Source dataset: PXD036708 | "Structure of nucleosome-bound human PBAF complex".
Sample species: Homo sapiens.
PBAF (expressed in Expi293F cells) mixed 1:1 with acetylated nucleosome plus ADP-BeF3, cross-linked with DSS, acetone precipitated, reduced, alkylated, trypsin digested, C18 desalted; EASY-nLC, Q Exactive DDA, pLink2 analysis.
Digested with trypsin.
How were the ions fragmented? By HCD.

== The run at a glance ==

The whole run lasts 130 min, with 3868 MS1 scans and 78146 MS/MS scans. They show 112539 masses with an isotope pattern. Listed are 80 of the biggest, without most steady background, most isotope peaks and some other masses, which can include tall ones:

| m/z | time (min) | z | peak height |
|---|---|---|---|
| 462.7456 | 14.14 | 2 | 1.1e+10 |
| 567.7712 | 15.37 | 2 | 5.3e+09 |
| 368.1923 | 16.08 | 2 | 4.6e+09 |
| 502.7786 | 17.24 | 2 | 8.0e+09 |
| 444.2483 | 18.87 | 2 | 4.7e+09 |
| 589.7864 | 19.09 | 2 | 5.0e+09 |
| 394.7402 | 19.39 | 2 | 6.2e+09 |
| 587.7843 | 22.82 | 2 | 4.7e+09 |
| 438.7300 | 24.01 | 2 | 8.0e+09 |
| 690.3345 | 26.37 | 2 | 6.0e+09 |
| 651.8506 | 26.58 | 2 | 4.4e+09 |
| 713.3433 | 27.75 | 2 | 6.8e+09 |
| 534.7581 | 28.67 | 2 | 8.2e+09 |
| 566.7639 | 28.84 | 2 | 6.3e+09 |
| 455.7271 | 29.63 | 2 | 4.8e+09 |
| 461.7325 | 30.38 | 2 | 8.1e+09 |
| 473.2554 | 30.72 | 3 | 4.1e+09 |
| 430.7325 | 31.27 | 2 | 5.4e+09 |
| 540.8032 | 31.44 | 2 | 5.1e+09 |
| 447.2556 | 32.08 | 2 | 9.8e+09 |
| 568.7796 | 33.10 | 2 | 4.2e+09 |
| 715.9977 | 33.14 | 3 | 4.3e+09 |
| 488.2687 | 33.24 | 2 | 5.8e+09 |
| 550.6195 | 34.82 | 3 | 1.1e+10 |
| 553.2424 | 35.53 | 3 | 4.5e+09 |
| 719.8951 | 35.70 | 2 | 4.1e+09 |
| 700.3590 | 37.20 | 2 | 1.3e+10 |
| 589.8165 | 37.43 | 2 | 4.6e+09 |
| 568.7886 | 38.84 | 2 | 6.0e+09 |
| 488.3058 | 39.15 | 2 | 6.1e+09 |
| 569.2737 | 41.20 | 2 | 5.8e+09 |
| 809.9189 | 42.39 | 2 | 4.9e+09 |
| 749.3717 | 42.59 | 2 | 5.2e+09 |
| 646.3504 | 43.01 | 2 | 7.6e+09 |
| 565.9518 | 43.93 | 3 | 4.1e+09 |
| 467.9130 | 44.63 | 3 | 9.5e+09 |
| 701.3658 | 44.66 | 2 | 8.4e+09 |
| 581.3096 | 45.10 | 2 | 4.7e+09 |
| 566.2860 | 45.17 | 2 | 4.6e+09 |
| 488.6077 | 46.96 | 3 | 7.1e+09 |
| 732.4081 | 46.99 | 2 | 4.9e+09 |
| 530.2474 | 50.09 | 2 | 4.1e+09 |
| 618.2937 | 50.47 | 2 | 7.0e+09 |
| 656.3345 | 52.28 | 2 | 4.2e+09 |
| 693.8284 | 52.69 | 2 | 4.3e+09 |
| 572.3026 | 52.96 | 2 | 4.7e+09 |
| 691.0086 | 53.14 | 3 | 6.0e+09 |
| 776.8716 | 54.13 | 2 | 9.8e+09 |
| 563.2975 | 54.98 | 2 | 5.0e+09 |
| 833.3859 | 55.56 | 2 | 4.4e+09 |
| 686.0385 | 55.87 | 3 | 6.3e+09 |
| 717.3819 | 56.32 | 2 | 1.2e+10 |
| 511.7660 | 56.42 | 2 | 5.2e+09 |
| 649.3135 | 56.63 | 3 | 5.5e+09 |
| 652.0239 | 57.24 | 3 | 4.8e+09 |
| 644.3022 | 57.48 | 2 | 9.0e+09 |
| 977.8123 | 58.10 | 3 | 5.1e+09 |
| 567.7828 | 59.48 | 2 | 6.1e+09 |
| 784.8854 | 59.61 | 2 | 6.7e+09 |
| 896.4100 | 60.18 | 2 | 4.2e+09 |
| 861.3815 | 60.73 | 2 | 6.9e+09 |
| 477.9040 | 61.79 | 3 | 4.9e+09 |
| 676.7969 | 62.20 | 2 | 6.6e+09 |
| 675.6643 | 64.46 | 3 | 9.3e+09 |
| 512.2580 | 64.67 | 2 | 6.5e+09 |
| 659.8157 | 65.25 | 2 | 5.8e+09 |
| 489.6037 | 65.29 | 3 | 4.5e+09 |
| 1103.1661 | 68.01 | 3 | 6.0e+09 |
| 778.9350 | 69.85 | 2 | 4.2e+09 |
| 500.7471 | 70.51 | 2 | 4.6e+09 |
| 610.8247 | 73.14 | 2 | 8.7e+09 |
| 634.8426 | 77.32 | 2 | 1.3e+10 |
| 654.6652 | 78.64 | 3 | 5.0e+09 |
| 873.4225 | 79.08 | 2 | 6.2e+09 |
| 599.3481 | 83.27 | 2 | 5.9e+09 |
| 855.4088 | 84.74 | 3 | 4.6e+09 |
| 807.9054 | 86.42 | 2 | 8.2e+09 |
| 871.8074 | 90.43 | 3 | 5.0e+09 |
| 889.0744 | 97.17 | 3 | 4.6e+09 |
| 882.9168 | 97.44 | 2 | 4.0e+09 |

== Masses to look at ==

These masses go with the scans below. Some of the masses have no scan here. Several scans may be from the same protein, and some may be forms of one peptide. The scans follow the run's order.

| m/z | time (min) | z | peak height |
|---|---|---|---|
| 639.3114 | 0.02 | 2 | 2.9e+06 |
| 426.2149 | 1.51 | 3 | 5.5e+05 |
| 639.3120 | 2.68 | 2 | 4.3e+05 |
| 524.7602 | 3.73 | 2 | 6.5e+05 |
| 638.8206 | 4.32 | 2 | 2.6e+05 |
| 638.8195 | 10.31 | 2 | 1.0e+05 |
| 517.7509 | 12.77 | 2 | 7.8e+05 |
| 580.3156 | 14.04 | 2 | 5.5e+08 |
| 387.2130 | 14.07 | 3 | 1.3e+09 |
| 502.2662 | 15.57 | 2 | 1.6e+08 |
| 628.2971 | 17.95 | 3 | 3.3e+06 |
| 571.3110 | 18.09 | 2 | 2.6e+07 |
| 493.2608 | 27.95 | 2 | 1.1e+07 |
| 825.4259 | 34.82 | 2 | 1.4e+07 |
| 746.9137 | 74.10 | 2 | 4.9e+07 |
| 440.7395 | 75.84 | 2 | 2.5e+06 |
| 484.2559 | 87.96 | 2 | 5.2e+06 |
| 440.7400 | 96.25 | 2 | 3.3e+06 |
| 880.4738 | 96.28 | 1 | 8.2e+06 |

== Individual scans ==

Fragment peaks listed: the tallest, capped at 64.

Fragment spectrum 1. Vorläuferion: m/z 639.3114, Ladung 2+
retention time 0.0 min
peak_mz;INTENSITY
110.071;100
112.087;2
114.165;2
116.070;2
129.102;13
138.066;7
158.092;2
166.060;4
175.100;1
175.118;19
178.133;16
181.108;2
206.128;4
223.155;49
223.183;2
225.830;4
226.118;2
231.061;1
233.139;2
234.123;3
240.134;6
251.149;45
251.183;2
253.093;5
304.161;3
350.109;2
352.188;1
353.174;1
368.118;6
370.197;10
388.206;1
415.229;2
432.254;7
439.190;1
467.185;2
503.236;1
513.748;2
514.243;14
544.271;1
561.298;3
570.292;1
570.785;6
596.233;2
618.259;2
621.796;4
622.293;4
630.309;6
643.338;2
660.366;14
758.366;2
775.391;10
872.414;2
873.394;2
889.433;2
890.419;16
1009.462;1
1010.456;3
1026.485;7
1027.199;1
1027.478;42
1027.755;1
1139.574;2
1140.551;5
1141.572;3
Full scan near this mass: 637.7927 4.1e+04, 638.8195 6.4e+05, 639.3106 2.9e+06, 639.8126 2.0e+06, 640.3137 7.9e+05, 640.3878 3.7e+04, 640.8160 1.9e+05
Peak identities: y1 +R (175.118); y2 +E (304.161); y3 +K (432.254); y4 +E (561.298); y5 +V (660.366); y6 +D (775.391); y7 +N[Deamidated] (890.419); y8 +H (1027.478); y8(2+) (514.243); y9 +L (1140.551); y9(2+) (570.785); b2 +HL (251.149); b3 +H (388.206); b4 +N[Deamidated] (503.236); b5 +D (618.259); y1-17 (158.092); y3-17 (415.229); y4-17 (544.271); y5-17 (643.338); y6-17 (758.366); y7-18 (872.414); y7-17 (873.394); y8-18 (1009.462); y8-17 (1010.456); b2-18 (233.139); b3-18 (370.197); a2 (223.155); p-18(2+) (630.309); int(N[Deamidated]D) (231.061); int(HN[Deamidated]) (253.093); int(HN[Deamidated]D) (368.118); int(HN[Deamidated]DV) (467.185); immonium H (110.071); immonium R-17 (112.087)
Leading candidate: HLHN[Deamidated]DVEKER
Posterior probability: 99%
Protein: Protein polybromo-1 (PBRM1, Q86U86)

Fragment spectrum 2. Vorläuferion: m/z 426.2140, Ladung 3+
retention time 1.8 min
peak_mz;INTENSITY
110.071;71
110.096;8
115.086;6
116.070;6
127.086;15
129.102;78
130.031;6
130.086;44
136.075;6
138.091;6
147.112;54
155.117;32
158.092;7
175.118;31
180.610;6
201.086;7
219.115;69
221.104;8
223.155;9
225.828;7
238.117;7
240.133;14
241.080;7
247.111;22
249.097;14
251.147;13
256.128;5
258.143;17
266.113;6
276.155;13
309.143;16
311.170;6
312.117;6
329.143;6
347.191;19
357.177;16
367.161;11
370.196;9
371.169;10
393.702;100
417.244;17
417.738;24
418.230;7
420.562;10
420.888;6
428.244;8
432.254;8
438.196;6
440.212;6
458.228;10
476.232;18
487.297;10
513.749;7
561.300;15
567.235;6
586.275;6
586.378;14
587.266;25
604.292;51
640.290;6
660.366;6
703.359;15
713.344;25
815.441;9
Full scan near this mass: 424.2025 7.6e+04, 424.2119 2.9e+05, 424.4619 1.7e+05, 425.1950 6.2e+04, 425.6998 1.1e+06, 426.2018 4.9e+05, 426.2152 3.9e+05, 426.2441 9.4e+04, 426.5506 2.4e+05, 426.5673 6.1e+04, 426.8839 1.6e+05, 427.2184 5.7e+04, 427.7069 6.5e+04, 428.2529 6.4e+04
Relative to scan 1, the neutral mass is about 0.99 Da lighter. Shared peaks include that scan's b2, y1, y3, y4 and y5. Shifted by that mass, divided by the ion's charge: scan 1's y8(2+) to 513.749.
Peak identities: y1 +R (175.118); y3 +KE (432.254); y4 +E (561.300); y5 +V (660.366); y8(2+) +HND (513.749); b2 +HL (251.147); b5(2+) +HND (309.143); y1-17 (158.092); b3-18 (370.196); a2 (223.155); immonium H (110.071)
Leading candidate: HLHNDVEKER
Posterior probability: 99%
Protein: Protein polybromo-1 (PBRM1, Q86U86)
Probably mixed in: M[Oxidation]VQEAEK (2+, m/z 425.70): y1 (147.112); b2 (247.111); y2 (276.155); y3 (347.191); y4 (476.232); y5 (604.292); y6 (703.359)

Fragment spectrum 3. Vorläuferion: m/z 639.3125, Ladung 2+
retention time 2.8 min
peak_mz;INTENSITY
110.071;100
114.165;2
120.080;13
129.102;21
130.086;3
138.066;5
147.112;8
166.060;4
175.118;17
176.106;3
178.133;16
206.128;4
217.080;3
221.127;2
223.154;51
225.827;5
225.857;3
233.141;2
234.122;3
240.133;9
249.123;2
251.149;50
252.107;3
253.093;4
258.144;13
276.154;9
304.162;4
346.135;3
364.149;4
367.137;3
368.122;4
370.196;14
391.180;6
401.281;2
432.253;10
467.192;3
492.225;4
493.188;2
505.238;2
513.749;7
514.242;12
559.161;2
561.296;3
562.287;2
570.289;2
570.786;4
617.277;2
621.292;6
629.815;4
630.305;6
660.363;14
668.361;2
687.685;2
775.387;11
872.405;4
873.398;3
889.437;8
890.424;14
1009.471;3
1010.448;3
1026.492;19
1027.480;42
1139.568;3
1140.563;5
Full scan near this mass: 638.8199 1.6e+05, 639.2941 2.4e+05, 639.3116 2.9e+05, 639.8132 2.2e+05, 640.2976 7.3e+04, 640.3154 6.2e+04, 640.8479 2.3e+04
Same precursor as scan 1, but 3 min later. The peaks in common include scan 1's y4, y5, y6, y7, y8, y8(2+), y9 and y9(2+).
Peak identities: y1 +R (175.118); y2 +E (304.162); y3 +K (432.253); y4 +E (561.296); y5 +V (660.363); y6 +D (775.387); y7 +N[Deamidated] (890.424); y8 +H (1027.480); y8(2+) (514.242); y9 +L (1140.563); y9(2+) (570.786); b2 +HL (251.149); y7-18 (872.405); y7-17 (873.398); y8-18 (1009.471); y8-17 (1010.448); y8-18(2+) (505.238); b2-18 (233.141); b3-18 (370.196); a2 (223.154); p-18(2+) (630.305); int(EK-18) (240.133); int(HN[Deamidated]) (253.093); int(EK) (258.144); int(HN[Deamidated]D) (368.122); immonium H (110.071)
Leading candidate: HLHN[Deamidated]DVEKER
Posterior probability: 99%
Protein: Protein polybromo-1 (PBRM1, Q86U86)

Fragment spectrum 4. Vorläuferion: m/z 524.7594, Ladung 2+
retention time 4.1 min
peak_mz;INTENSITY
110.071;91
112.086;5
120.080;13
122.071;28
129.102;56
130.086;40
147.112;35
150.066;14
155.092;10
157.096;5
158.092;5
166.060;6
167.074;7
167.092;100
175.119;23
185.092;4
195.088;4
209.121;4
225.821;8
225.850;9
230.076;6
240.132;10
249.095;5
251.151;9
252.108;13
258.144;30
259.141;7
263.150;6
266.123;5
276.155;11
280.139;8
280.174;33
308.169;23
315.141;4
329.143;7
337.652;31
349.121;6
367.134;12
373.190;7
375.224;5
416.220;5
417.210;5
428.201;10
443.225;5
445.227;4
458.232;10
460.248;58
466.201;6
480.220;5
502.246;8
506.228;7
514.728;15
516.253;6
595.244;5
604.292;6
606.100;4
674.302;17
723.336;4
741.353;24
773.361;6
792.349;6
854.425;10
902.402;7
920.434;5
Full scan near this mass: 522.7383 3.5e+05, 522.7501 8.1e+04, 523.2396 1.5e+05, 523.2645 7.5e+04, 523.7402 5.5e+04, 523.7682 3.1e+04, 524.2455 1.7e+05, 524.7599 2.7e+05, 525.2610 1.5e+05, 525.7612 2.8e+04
Peak identities: y1 +K (147.112); y2 +E (276.155); y3 +V (375.224); y5 +ND (604.292); y6 +H (741.353); y7 +L (854.425); b2 +H[Carbamidomethyl]L (308.169); b3 +H (445.227); b4(2+) +N (280.139); b5 +D (674.302); b5(2+) (337.652); b6 +V (773.361); b7 +E (902.402); y1-18 (129.102); y1-17 (130.086); y2-18 (258.144); y6-18 (723.336); b5-17(2+) (329.143); a1 (167.092); a2 (280.174); p-17(2+) (516.253); int(ND) (230.076); int(LH) (251.151); int(HN) (252.108); int(HND) (367.134); int(HNDV) (466.201); int(LHND) (480.220); immonium H (110.071)
Leading candidate: H[Carbamidomethyl]LHNDVEK
Posterior probability: 55%
Competing matches: [Carbamidomethyl]-HLHNDVEK (prob. 35%)
These differ only in where the modification sits.
Protein: Protein polybromo-1 (PBRM1, Q86U86)

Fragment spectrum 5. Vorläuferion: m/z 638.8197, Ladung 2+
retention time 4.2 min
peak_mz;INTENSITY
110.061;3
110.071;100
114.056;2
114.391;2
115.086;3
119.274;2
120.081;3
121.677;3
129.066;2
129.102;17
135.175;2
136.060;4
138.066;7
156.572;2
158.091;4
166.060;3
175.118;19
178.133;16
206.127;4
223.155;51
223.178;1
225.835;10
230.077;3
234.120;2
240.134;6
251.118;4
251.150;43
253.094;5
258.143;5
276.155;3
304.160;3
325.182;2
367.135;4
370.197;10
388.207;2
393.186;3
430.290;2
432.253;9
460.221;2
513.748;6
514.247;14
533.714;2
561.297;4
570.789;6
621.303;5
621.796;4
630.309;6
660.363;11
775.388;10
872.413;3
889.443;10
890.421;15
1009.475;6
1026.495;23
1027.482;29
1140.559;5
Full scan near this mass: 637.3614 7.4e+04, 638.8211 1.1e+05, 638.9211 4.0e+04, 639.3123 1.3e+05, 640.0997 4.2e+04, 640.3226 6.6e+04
The same neutral mass as scan 2, in a different charge state, but 2 min later. Shared peaks include that scan's b2, y1, y3, y4, y5 and y8(2+).
Peak identities: y1 +R (175.118); y2 +E (304.160); y3 +K (432.253); y4 +E (561.297); y5 +V (660.363); y6 +D (775.388); y8 +HN (1026.495); y8(2+) (513.748); b2 +HL (251.150); b3 +H (388.207); y1-17 (158.091); y7-17 (872.413); y8-17 (1009.475); b3-18 (370.197); a2 (223.155); p-17(2+) (630.309); int(ND) (230.077); int(EK-18) (240.134); int(EK) (258.143); int(HND) (367.135); immonium H (110.071)
Leading candidate: HLHNDVEKER
Posterior probability: 99%
Protein: Protein polybromo-1 (PBRM1, Q86U86)

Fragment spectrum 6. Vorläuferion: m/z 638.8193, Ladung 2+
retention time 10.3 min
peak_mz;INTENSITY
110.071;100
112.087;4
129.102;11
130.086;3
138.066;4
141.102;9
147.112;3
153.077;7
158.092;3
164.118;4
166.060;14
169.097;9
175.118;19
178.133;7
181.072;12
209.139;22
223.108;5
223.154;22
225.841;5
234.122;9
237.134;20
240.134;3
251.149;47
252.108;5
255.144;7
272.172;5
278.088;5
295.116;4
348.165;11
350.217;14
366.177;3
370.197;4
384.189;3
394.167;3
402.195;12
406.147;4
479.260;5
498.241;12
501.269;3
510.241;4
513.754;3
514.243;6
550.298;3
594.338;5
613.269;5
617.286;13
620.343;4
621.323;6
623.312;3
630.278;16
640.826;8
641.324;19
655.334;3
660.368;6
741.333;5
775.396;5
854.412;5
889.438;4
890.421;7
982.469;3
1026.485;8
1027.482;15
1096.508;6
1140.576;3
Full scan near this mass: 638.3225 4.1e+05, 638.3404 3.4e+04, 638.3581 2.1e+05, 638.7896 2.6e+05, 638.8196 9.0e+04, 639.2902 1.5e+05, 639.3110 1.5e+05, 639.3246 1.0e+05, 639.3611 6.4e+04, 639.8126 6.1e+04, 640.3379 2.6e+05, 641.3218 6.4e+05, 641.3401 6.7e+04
The same precursor as scan 5, but 6 min later. Recurring here: that scan's b2, y1, y5, y6, y8 and y8(2+).
Peak identities: y1 +R (175.118); y5 (660.368); y6 +D (775.396); y7 +N (889.438); y8 +H (1026.485); y8(2+) (513.754); b2 +HL (251.149); b5 +HND (617.286); y1-17 (158.092); b3-18 (370.197); a2 (223.154); immonium H (110.071); immonium R-17 (112.087)
Leading candidate: HLHNDVEKER
Posterior probability: 99%
Protein: Protein polybromo-1 (PBRM1, Q86U86)

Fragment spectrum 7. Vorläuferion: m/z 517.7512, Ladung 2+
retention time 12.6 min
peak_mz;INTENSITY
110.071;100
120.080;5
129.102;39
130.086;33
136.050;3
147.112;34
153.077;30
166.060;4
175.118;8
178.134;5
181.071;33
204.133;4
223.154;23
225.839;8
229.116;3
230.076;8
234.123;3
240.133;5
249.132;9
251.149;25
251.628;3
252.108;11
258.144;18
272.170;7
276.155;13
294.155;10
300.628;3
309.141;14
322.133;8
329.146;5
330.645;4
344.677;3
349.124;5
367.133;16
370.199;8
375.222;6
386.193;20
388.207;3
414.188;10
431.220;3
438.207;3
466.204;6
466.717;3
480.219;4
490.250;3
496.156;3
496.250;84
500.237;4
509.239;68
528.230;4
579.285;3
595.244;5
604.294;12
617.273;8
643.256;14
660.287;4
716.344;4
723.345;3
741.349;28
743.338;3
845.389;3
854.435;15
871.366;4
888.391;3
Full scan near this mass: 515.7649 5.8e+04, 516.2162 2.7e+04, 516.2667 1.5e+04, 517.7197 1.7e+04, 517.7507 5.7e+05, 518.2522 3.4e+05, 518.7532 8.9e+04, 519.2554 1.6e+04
Peak identities: y1 +K (147.112); y2 +E (276.155); y3 +V (375.222); y4 +D (490.250); y5 +N (604.294); y6 +H (741.349); y7 +L (854.435); b1 +[Carbamyl]-H (181.071); b2 +L (294.155); b3 +H (431.220); b5 +ND (660.287); b5(2+) (330.645); b7 +VE (888.391); y1-18 (129.102); y1-17 (130.086); y2-18 (258.144); y6-18 (723.345); b4-17 (528.230); b5-17 (643.256); b5-17(2+) (322.133); b7-17 (871.366); a1 (153.077); p-17(2+) (509.239); int(LH-28) (223.154); int(VE) (229.116); int(ND) (230.076); int(LH) (251.149); int(HN) (252.108); int(NDV) (329.146); int(HND) (367.133); int(HNDV) (466.204); int(LHND) (480.219); immonium H (110.071)
Leading candidate: [Carbamyl]-HLHNDVEK
Posterior probability: 85%
Protein: Protein polybromo-1 (PBRM1, Q86U86)

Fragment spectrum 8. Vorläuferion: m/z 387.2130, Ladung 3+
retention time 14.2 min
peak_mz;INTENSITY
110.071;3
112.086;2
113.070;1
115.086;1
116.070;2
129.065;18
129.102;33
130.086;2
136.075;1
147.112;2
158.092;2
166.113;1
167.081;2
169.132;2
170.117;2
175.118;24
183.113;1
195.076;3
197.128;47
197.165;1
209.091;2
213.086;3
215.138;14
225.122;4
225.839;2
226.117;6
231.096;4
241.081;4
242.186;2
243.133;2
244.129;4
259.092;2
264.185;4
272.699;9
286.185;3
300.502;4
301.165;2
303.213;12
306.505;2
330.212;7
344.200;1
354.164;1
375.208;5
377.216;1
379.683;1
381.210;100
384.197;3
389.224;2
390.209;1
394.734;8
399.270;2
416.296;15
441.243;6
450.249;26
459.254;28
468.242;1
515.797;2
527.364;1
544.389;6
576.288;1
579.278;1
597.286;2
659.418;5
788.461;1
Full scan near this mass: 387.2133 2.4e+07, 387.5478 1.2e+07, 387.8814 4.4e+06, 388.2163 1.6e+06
Peak identities: y1 +R (175.118); y2 +K (303.213); y3 +L (416.296); y4 +K (544.389); y4(2+) (272.699); y5 +D (659.418); y5(2+) (330.212); y6 +E (788.461); y6(2+) (394.734); y7(2+) +E (459.254); y7(3+) (306.505); y8(2+) +I (515.797); y8(3+) (344.200); b2 +EI (243.133); y1-17 (158.092); y2-17 (286.185); y3-17 (399.270); y4-17 (527.364); y4-17(2+) (264.185); y7-18(2+) (450.249); b2-18 (225.122); b3-18 (354.164); a2 (215.138); p-18(3+) (381.210); int(EE-28) (231.096); int(EE-18) (241.081); int(KL) (242.186); int(DK) (244.129); int(EE) (259.092); immonium R-17 (112.086)
Leading candidate: EIEEDKLKR
Posterior probability: 99%
Protein: Protein polybromo-1 (PBRM1, Q86U86)

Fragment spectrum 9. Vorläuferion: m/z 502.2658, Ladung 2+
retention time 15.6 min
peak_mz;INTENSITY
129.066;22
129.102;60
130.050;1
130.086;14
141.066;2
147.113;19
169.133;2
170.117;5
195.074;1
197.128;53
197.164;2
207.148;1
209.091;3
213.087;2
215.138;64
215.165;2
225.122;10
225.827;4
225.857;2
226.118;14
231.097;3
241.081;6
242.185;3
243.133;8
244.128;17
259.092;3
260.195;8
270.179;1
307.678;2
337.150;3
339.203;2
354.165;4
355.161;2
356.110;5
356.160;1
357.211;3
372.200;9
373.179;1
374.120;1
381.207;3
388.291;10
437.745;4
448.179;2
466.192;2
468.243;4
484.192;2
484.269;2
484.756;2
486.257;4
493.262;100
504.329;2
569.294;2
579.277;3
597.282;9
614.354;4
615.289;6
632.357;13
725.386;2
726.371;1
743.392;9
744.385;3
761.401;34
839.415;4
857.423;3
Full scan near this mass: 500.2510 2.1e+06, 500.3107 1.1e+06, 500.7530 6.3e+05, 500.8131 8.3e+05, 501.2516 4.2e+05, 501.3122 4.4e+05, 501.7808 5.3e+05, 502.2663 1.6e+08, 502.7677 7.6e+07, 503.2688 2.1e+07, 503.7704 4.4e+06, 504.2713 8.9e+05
Against scan 8, the neutral mass is about 156.10 Da lighter. The peaks in common include that scan's b2. Moved by the same mass, divided by the ion's charge: scan 8's y2 to 147.113 (y1 here), y3 to 260.195 (y2 here), y4 to 388.291 (y3 here), y6 to 632.357 (y5 here), y7(2+) to 381.207 (y6(2+) here).
Peak identities: y1 +K (147.113); y2 +L (260.195); y3 +K (388.291); y5 +ED (632.357); y6 +E (761.401); y6(2+) (381.207); y7(2+) +I (437.745); b2 +EI (243.133); b7 (857.423); y1-18 (129.102); y1-17 (130.086); y2-18 (242.185); y5-18 (614.354); y5-18(2+) (307.678); y6-18 (743.392); y6-17 (744.385); y6-18(2+) (372.200); b2-18 (225.122); b3-18 (354.165); b7-18 (839.415); a2 (215.138); p-18(2+) (493.262); int(EE-28) (231.097); int(EE-18) (241.081); int(DK) (244.128); int(EE) (259.092); int(EED-18) (356.110); int(DKL) (357.211); int(EED) (374.120); int(EDKL) (486.257)
Leading candidate: EIEEDKLK
Posterior probability: 99%
Protein: Protein polybromo-1 (PBRM1, Q86U86)

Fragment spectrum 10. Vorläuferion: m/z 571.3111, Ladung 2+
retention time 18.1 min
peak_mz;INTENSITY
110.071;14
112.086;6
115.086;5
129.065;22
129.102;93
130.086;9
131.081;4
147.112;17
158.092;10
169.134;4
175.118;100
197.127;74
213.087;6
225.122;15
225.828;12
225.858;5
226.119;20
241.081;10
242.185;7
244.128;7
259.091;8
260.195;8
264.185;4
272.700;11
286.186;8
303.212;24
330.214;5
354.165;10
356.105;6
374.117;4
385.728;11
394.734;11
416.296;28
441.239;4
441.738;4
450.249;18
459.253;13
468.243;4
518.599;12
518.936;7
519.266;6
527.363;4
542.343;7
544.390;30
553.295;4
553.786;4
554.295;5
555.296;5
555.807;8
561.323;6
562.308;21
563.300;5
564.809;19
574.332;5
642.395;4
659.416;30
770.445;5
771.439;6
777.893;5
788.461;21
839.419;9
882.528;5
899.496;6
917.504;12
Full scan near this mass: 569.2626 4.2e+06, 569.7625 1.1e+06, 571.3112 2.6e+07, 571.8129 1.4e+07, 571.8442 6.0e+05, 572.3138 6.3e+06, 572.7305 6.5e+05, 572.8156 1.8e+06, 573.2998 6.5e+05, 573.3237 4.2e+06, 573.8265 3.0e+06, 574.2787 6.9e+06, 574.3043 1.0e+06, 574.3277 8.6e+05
Compared with scan 8, this peptide measures about 18.01 Da lighter. Recurring here: that scan's y3, y4, y4(2+), y5, y5(2+), y6, y6(2+) and y7(2+). Moved by the same mass: scan 8's b2 to 225.122.
Peak identities: y1 +R (175.118); y2 +K (303.212); y3 +L (416.296); y4 +K (544.390); y4(2+) (272.700); y5 +D (659.416); y5(2+) (330.214); y6 +E (788.461); y6(2+) (394.734); y7 +E (917.504); y7(2+) (459.253); b2 +[Glu->pyro-Glu]-EI (225.122); b3 +E (354.165); b7 (839.419); y1-17 (158.092); y2-17 (286.186); y4-17 (527.363); y4-17(2+) (264.185); y5-17 (642.395); y6-18 (770.445); y6-17 (771.439); y6-18(2+) (385.728); y7-18 (899.496); y7-18(2+) (450.249); a2 (197.127); p-18(2+) (562.308); int(EE-18) (241.081); int(KL) (242.185); int(DK) (244.128); int(EE) (259.091); int(EED-18) (356.105); int(EED) (374.117); immonium R-17 (112.086)
Leading candidate: [Glu->pyro-Glu]-EIEEDKLKR
Posterior probability: 75%
Protein: Protein polybromo-1 (PBRM1, Q86U86), if the peptide is right

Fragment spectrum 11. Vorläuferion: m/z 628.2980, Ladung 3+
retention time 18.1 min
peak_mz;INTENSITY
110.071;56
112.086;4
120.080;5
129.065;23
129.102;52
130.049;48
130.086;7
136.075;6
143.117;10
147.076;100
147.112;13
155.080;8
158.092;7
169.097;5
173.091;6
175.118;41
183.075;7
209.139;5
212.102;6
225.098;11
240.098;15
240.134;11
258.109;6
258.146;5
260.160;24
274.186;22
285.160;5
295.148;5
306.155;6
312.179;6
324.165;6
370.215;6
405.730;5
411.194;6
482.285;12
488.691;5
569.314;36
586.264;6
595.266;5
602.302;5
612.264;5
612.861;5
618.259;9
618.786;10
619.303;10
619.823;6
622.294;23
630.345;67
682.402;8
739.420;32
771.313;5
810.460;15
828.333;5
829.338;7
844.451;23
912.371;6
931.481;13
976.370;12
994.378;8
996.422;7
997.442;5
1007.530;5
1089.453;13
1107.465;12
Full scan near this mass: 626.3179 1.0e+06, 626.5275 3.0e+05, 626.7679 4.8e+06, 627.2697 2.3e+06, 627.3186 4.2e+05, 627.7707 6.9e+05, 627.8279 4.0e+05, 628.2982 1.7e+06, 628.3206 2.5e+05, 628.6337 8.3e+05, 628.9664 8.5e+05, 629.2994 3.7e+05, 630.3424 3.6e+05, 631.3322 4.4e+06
Peak identities: y1 +R (175.118); y2 +H (312.179); y4 +GL (482.285); y5 +S (569.314); y5(2+) (285.160); y6 +L (682.402); y7 +G (739.420); y7(2+) (370.215); y8 +A (810.460); y8(2+) (405.730); y11 +S[Dehydrated]GA (1007.530); y1-17 (158.092); y2-17 (295.148); b2-18 (183.075); b7-18 (771.313); a2 (173.091); p-18(3+) (622.294); int(GLS-18) (240.134); int(GLS) (258.146); immonium H (110.071); immonium R-17 (112.086)
Leading candidate: EAEKSEDSS[Dehydrated]GAAGLSGLHR
Posterior probability: 15%
Competing matches: EAEKSED[Dehydrated]SSGAAGLSGLHR (prob. 5%); EAEKS[Dehydrated]EDSSGAAGLSGLHR (prob. 5%)
These differ only in where the modification sits.
Protein: Protein polybromo-1 (PBRM1, Q86U86), if the peptide is right

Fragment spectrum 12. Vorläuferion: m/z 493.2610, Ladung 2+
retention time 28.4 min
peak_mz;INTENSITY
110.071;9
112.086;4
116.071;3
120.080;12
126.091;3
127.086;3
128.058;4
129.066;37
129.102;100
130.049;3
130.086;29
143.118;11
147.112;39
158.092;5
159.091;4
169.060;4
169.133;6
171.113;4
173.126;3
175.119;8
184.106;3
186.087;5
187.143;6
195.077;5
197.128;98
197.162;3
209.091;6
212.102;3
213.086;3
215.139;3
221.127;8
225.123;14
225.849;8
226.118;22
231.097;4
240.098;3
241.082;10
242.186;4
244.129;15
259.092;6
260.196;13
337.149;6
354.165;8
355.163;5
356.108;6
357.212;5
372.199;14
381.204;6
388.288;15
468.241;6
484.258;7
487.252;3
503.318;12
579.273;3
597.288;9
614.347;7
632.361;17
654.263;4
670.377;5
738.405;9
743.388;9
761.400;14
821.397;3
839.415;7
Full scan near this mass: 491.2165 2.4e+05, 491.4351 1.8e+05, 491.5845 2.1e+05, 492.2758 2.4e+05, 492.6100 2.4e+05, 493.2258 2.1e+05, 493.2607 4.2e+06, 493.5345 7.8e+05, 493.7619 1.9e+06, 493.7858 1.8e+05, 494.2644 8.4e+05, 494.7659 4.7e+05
Relative to scan 9, this peptide measures about 18.01 Da lighter. The peaks in common include scan 9's y1, y2, y3, y5, y6 and y6(2+). Moved by the same mass: that scan's b2 to 225.123, b7 to 839.415.
Peak identities: y1 +K (147.112); y2 +L (260.196); y3 +K (388.288); y4 +D (503.318); y5 +E (632.361); y6 +E (761.400); y6(2+) (381.204); b2 +[Glu->pyro-Glu]-EI (225.123); b3 +E (354.165); b7 (839.415); y1-18 (129.102); y1-17 (130.086); y2-18 (242.186); y5-18 (614.347); y6-18 (743.388); y6-18(2+) (372.199); b7-18 (821.397); a2 (197.128); p-18(2+) (484.258); int(EE-28) (231.097); int(EE-18) (241.082); int(DK) (244.129); int(EE) (259.092); int(DKL) (357.212)
Leading candidate: [Glu->pyro-Glu]-EIEEDKLK
Posterior probability: 75%
Protein: Protein polybromo-1 (PBRM1, Q86U86), if the peptide is right

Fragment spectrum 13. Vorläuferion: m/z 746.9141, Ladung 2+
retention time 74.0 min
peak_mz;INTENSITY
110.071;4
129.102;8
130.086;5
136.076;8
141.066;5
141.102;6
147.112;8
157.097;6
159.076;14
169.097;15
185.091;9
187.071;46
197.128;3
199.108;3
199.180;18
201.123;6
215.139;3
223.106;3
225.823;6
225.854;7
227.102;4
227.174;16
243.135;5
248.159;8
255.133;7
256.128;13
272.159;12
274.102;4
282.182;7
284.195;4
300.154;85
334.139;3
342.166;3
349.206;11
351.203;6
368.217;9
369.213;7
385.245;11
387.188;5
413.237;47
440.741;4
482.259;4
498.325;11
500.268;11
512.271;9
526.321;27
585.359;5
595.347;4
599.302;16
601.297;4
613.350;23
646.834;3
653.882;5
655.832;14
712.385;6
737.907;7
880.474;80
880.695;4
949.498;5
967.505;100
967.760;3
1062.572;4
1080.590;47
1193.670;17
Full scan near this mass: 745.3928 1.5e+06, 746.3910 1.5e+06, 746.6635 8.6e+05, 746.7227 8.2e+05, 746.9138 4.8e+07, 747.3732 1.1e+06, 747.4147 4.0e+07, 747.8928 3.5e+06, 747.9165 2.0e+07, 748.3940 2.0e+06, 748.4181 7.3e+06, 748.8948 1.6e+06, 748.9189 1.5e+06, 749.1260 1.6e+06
Peak identities: y1 +K (147.112); y2 +T (248.159); y3 +T (349.206); y4 +Y (512.271); y5 +S (599.302); y6 +L (712.385); y8 +PA (880.474); y8(2+) (440.741); y9 +S (967.505); y10 +L (1080.590); y11 +L (1193.670); y12(2+) +I (653.882); b2 +GE (187.071); b3 +I (300.154); b4 +L (413.237); b5 +L (526.321); b6 +S (613.350); y1-18 (129.102); y1-17 (130.086); y9-18 (949.498); y10-18 (1062.572); b6-18 (595.347); a2 (159.076); a3 (272.159); a4 (385.245); a5 (498.325); a6 (585.359); p-18(2+) (737.907); int(PA-28) (141.102); int(SP-28) (157.097); int(PA) (169.097); int(SP) (185.091); int(IL-28) (199.180); int(LS) (201.123); int(EI-28) (215.139); int(IL) (227.174); int(EI) (243.135); int(SPA) (256.128); int(PAL) (282.182); int(LSPA) (369.213); immonium Y (136.076)
Leading candidate: GEILLSPALSYTTK
Posterior probability: 99%
Protein: Protein polybromo-1 (PBRM1, Q86U86)

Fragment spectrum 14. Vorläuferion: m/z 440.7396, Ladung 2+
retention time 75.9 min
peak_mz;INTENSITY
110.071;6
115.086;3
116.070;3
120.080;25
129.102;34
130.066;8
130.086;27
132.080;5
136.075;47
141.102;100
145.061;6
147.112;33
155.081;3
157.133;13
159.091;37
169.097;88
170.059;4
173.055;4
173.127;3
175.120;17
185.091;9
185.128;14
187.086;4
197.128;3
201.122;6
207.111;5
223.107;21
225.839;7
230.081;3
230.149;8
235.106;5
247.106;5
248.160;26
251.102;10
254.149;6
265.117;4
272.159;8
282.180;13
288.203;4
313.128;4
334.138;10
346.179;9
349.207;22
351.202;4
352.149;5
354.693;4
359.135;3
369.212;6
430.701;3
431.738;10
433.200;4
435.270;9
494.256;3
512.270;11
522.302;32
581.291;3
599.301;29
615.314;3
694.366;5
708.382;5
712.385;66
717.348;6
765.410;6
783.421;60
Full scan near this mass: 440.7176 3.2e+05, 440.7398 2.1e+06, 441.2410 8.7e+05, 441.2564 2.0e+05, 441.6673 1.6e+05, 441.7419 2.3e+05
Relative to scan 13, the neutral mass is about 612.35 Da lighter. Shared peaks include scan 13's y1, y2, y3, y4, y5 and y6.
Peak identities: y1 +K (147.112); y2 +T (248.160); y3 +T (349.207); y4 +Y (512.270); y5 +S (599.301); y6 +L (712.385); y7 +A (783.421); b2 +PA (169.097); b3 +L (282.180); b4 +S (369.212); y1-18 (129.102); y1-17 (130.086); y2-18 (230.149); y4-18 (494.256); y5-18 (581.291); y7-18 (765.410); b4-18 (351.202); b6-18 (615.314); a2 (141.102); p-18(2+) (431.738); int(AL-28) (157.133); int(LS-28) (173.127); int(AL) (185.128); int(LS) (201.122); int(SY-28) (223.107); int(YT-18) (247.106); int(SY) (251.102); int(ALS-18) (254.149); int(YT) (265.117); int(ALS) (272.159); int(SYT-18) (334.138); int(SYT) (352.149); immonium Y (136.075)
Leading candidate: PALSYTTK
Posterior probability: 99%
Protein: Protein polybromo-1 (PBRM1, Q86U86)

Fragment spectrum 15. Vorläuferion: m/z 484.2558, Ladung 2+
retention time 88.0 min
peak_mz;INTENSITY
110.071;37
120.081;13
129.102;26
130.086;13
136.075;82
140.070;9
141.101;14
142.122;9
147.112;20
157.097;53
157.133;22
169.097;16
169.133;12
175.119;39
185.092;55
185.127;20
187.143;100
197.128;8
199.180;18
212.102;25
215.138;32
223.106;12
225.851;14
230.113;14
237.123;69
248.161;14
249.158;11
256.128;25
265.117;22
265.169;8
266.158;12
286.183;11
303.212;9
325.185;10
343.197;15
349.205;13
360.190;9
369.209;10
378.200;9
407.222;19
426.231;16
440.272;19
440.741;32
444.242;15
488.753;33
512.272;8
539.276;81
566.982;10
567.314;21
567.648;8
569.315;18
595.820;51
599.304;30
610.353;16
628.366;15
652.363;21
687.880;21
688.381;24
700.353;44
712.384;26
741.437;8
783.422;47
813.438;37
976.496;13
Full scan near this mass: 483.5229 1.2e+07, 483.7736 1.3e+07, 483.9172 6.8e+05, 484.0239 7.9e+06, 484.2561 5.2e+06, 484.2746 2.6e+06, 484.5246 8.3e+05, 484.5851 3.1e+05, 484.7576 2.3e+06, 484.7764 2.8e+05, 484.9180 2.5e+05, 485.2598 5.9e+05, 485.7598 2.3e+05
Relative to scan 14, this peptide measures about 87.03 Da heavier. Recurring here: scan 14's y1, y2, y3, y4, y5, y6 and y7. Moved by the same mass: scan 14's b2 to 256.128 (b3 here), b3 to 369.209 (b4 here).
Peak identities: y1 +K (147.112); y2 +T (248.161); y3 +T (349.205); y4 +Y (512.272); y5 +S (599.304); y6 +L (712.384); y7 +A (783.422); y8(2+) +P (440.741); b2 +SP (185.092); b3 +A (256.128); b4 +L (369.209); y1-18 (129.102); y1-17 (130.086); a2 (157.097); immonium Y (136.075)
Leading candidate: SPALSYTTK
Posterior probability: 99%
Protein: Protein polybromo-1 (PBRM1, Q86U86)

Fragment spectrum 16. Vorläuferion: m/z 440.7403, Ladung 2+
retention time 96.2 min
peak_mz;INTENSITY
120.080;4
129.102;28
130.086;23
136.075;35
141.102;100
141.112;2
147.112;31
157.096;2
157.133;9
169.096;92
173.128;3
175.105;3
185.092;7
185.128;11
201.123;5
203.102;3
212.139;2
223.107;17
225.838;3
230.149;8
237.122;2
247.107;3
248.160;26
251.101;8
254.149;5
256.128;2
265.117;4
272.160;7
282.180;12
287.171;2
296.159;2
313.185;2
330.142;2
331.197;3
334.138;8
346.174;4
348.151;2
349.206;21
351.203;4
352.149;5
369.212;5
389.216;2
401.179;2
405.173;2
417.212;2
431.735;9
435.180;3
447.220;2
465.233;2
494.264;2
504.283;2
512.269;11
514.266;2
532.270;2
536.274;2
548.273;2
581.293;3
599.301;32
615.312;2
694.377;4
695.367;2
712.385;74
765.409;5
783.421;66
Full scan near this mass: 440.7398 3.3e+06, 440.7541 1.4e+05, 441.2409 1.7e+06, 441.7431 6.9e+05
Same precursor as scan 14, but 20 min later. Recurring here: that scan's b4, y1, y2, y3, y4, y5, y6 and y7.
Peak identities: y1 +K (147.112); y2 +T (248.160); y3 +T (349.206); y4 +Y (512.269); y5 +S (599.301); y6 +L (712.385); y7 +A (783.421); b2 +PA (169.096); b3 +L (282.180); b4 +S (369.212); b5 +Y (532.270); y1-18 (129.102); y1-17 (130.086); y2-18 (230.149); y3-18 (331.197); y5-18 (581.293); y6-18 (694.377); y7-18 (765.409); b4-18 (351.203); b5-18 (514.266); b6-18 (615.312); a2 (141.102); a5 (504.283); p-18(2+) (431.735); int(AL-28) (157.133); int(LS-28) (173.128); int(TT-18) (185.092); int(AL) (185.128); int(LS) (201.123); int(TT) (203.102); int(SY-28) (223.107); int(YT-28) (237.122); int(YT-18) (247.107); int(SY) (251.101); int(ALS-18) (254.149); int(YT) (265.117); int(ALS) (272.160); int(SYT-18) (334.138); int(SYT) (352.149); int(LSYT) (465.233); immonium Y (136.075)
Leading candidate: PALSYTTK
Posterior probability: 99%
Protein: Protein polybromo-1 (PBRM1, Q86U86)

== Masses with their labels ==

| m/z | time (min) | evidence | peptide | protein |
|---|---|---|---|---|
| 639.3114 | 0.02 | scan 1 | HLHN[Deamidated]DVEKER | PBRM1 |
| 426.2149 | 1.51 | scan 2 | HLHNDVEKER | PBRM1 |
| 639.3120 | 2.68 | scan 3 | HLHN[Deamidated]DVEKER | PBRM1 |
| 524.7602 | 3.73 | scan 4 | H[Carbamidomethyl]LHNDVEK (site uncertain) | PBRM1 |
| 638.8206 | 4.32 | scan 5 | HLHNDVEKER | PBRM1 |
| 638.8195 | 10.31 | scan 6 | HLHNDVEKER | PBRM1 |
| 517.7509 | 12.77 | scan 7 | [Carbamyl]-HLHNDVEK | PBRM1 |
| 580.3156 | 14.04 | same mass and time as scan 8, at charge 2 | EIEEDKLKR | PBRM1 |
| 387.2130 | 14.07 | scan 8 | EIEEDKLKR | PBRM1 |
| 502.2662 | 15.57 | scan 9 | EIEEDKLK | PBRM1 |
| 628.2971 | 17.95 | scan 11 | EAEKSEDSS[Dehydrated]GAAGLSGLHR (only a guess) | PBRM1, if the peptide is right |
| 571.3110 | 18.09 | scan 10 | [Glu->pyro-Glu]-EIEEDKLKR (uncertain) | PBRM1, if the peptide is right |
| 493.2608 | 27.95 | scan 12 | [Glu->pyro-Glu]-EIEEDKLK (uncertain) | PBRM1, if the peptide is right |
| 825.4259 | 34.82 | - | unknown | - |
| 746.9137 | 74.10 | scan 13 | GEILLSPALSYTTK | PBRM1 |
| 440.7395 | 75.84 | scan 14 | PALSYTTK | PBRM1 |
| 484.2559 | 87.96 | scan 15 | SPALSYTTK | PBRM1 |
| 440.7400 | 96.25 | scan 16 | PALSYTTK | PBRM1 |
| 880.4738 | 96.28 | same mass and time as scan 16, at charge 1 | PALSYTTK | PBRM1 |

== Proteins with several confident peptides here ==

- Scans 1, 2, 3, 4, 5, 6, 7, 8, 9, 13, 14, 15 and 16: 7 peptides of Protein polybromo-1 (PBRM1, Q86U86). These scans cover residues 883-906 and 913-921 of its 1689 residues. Scans 10, 11 and 12 may belong here too.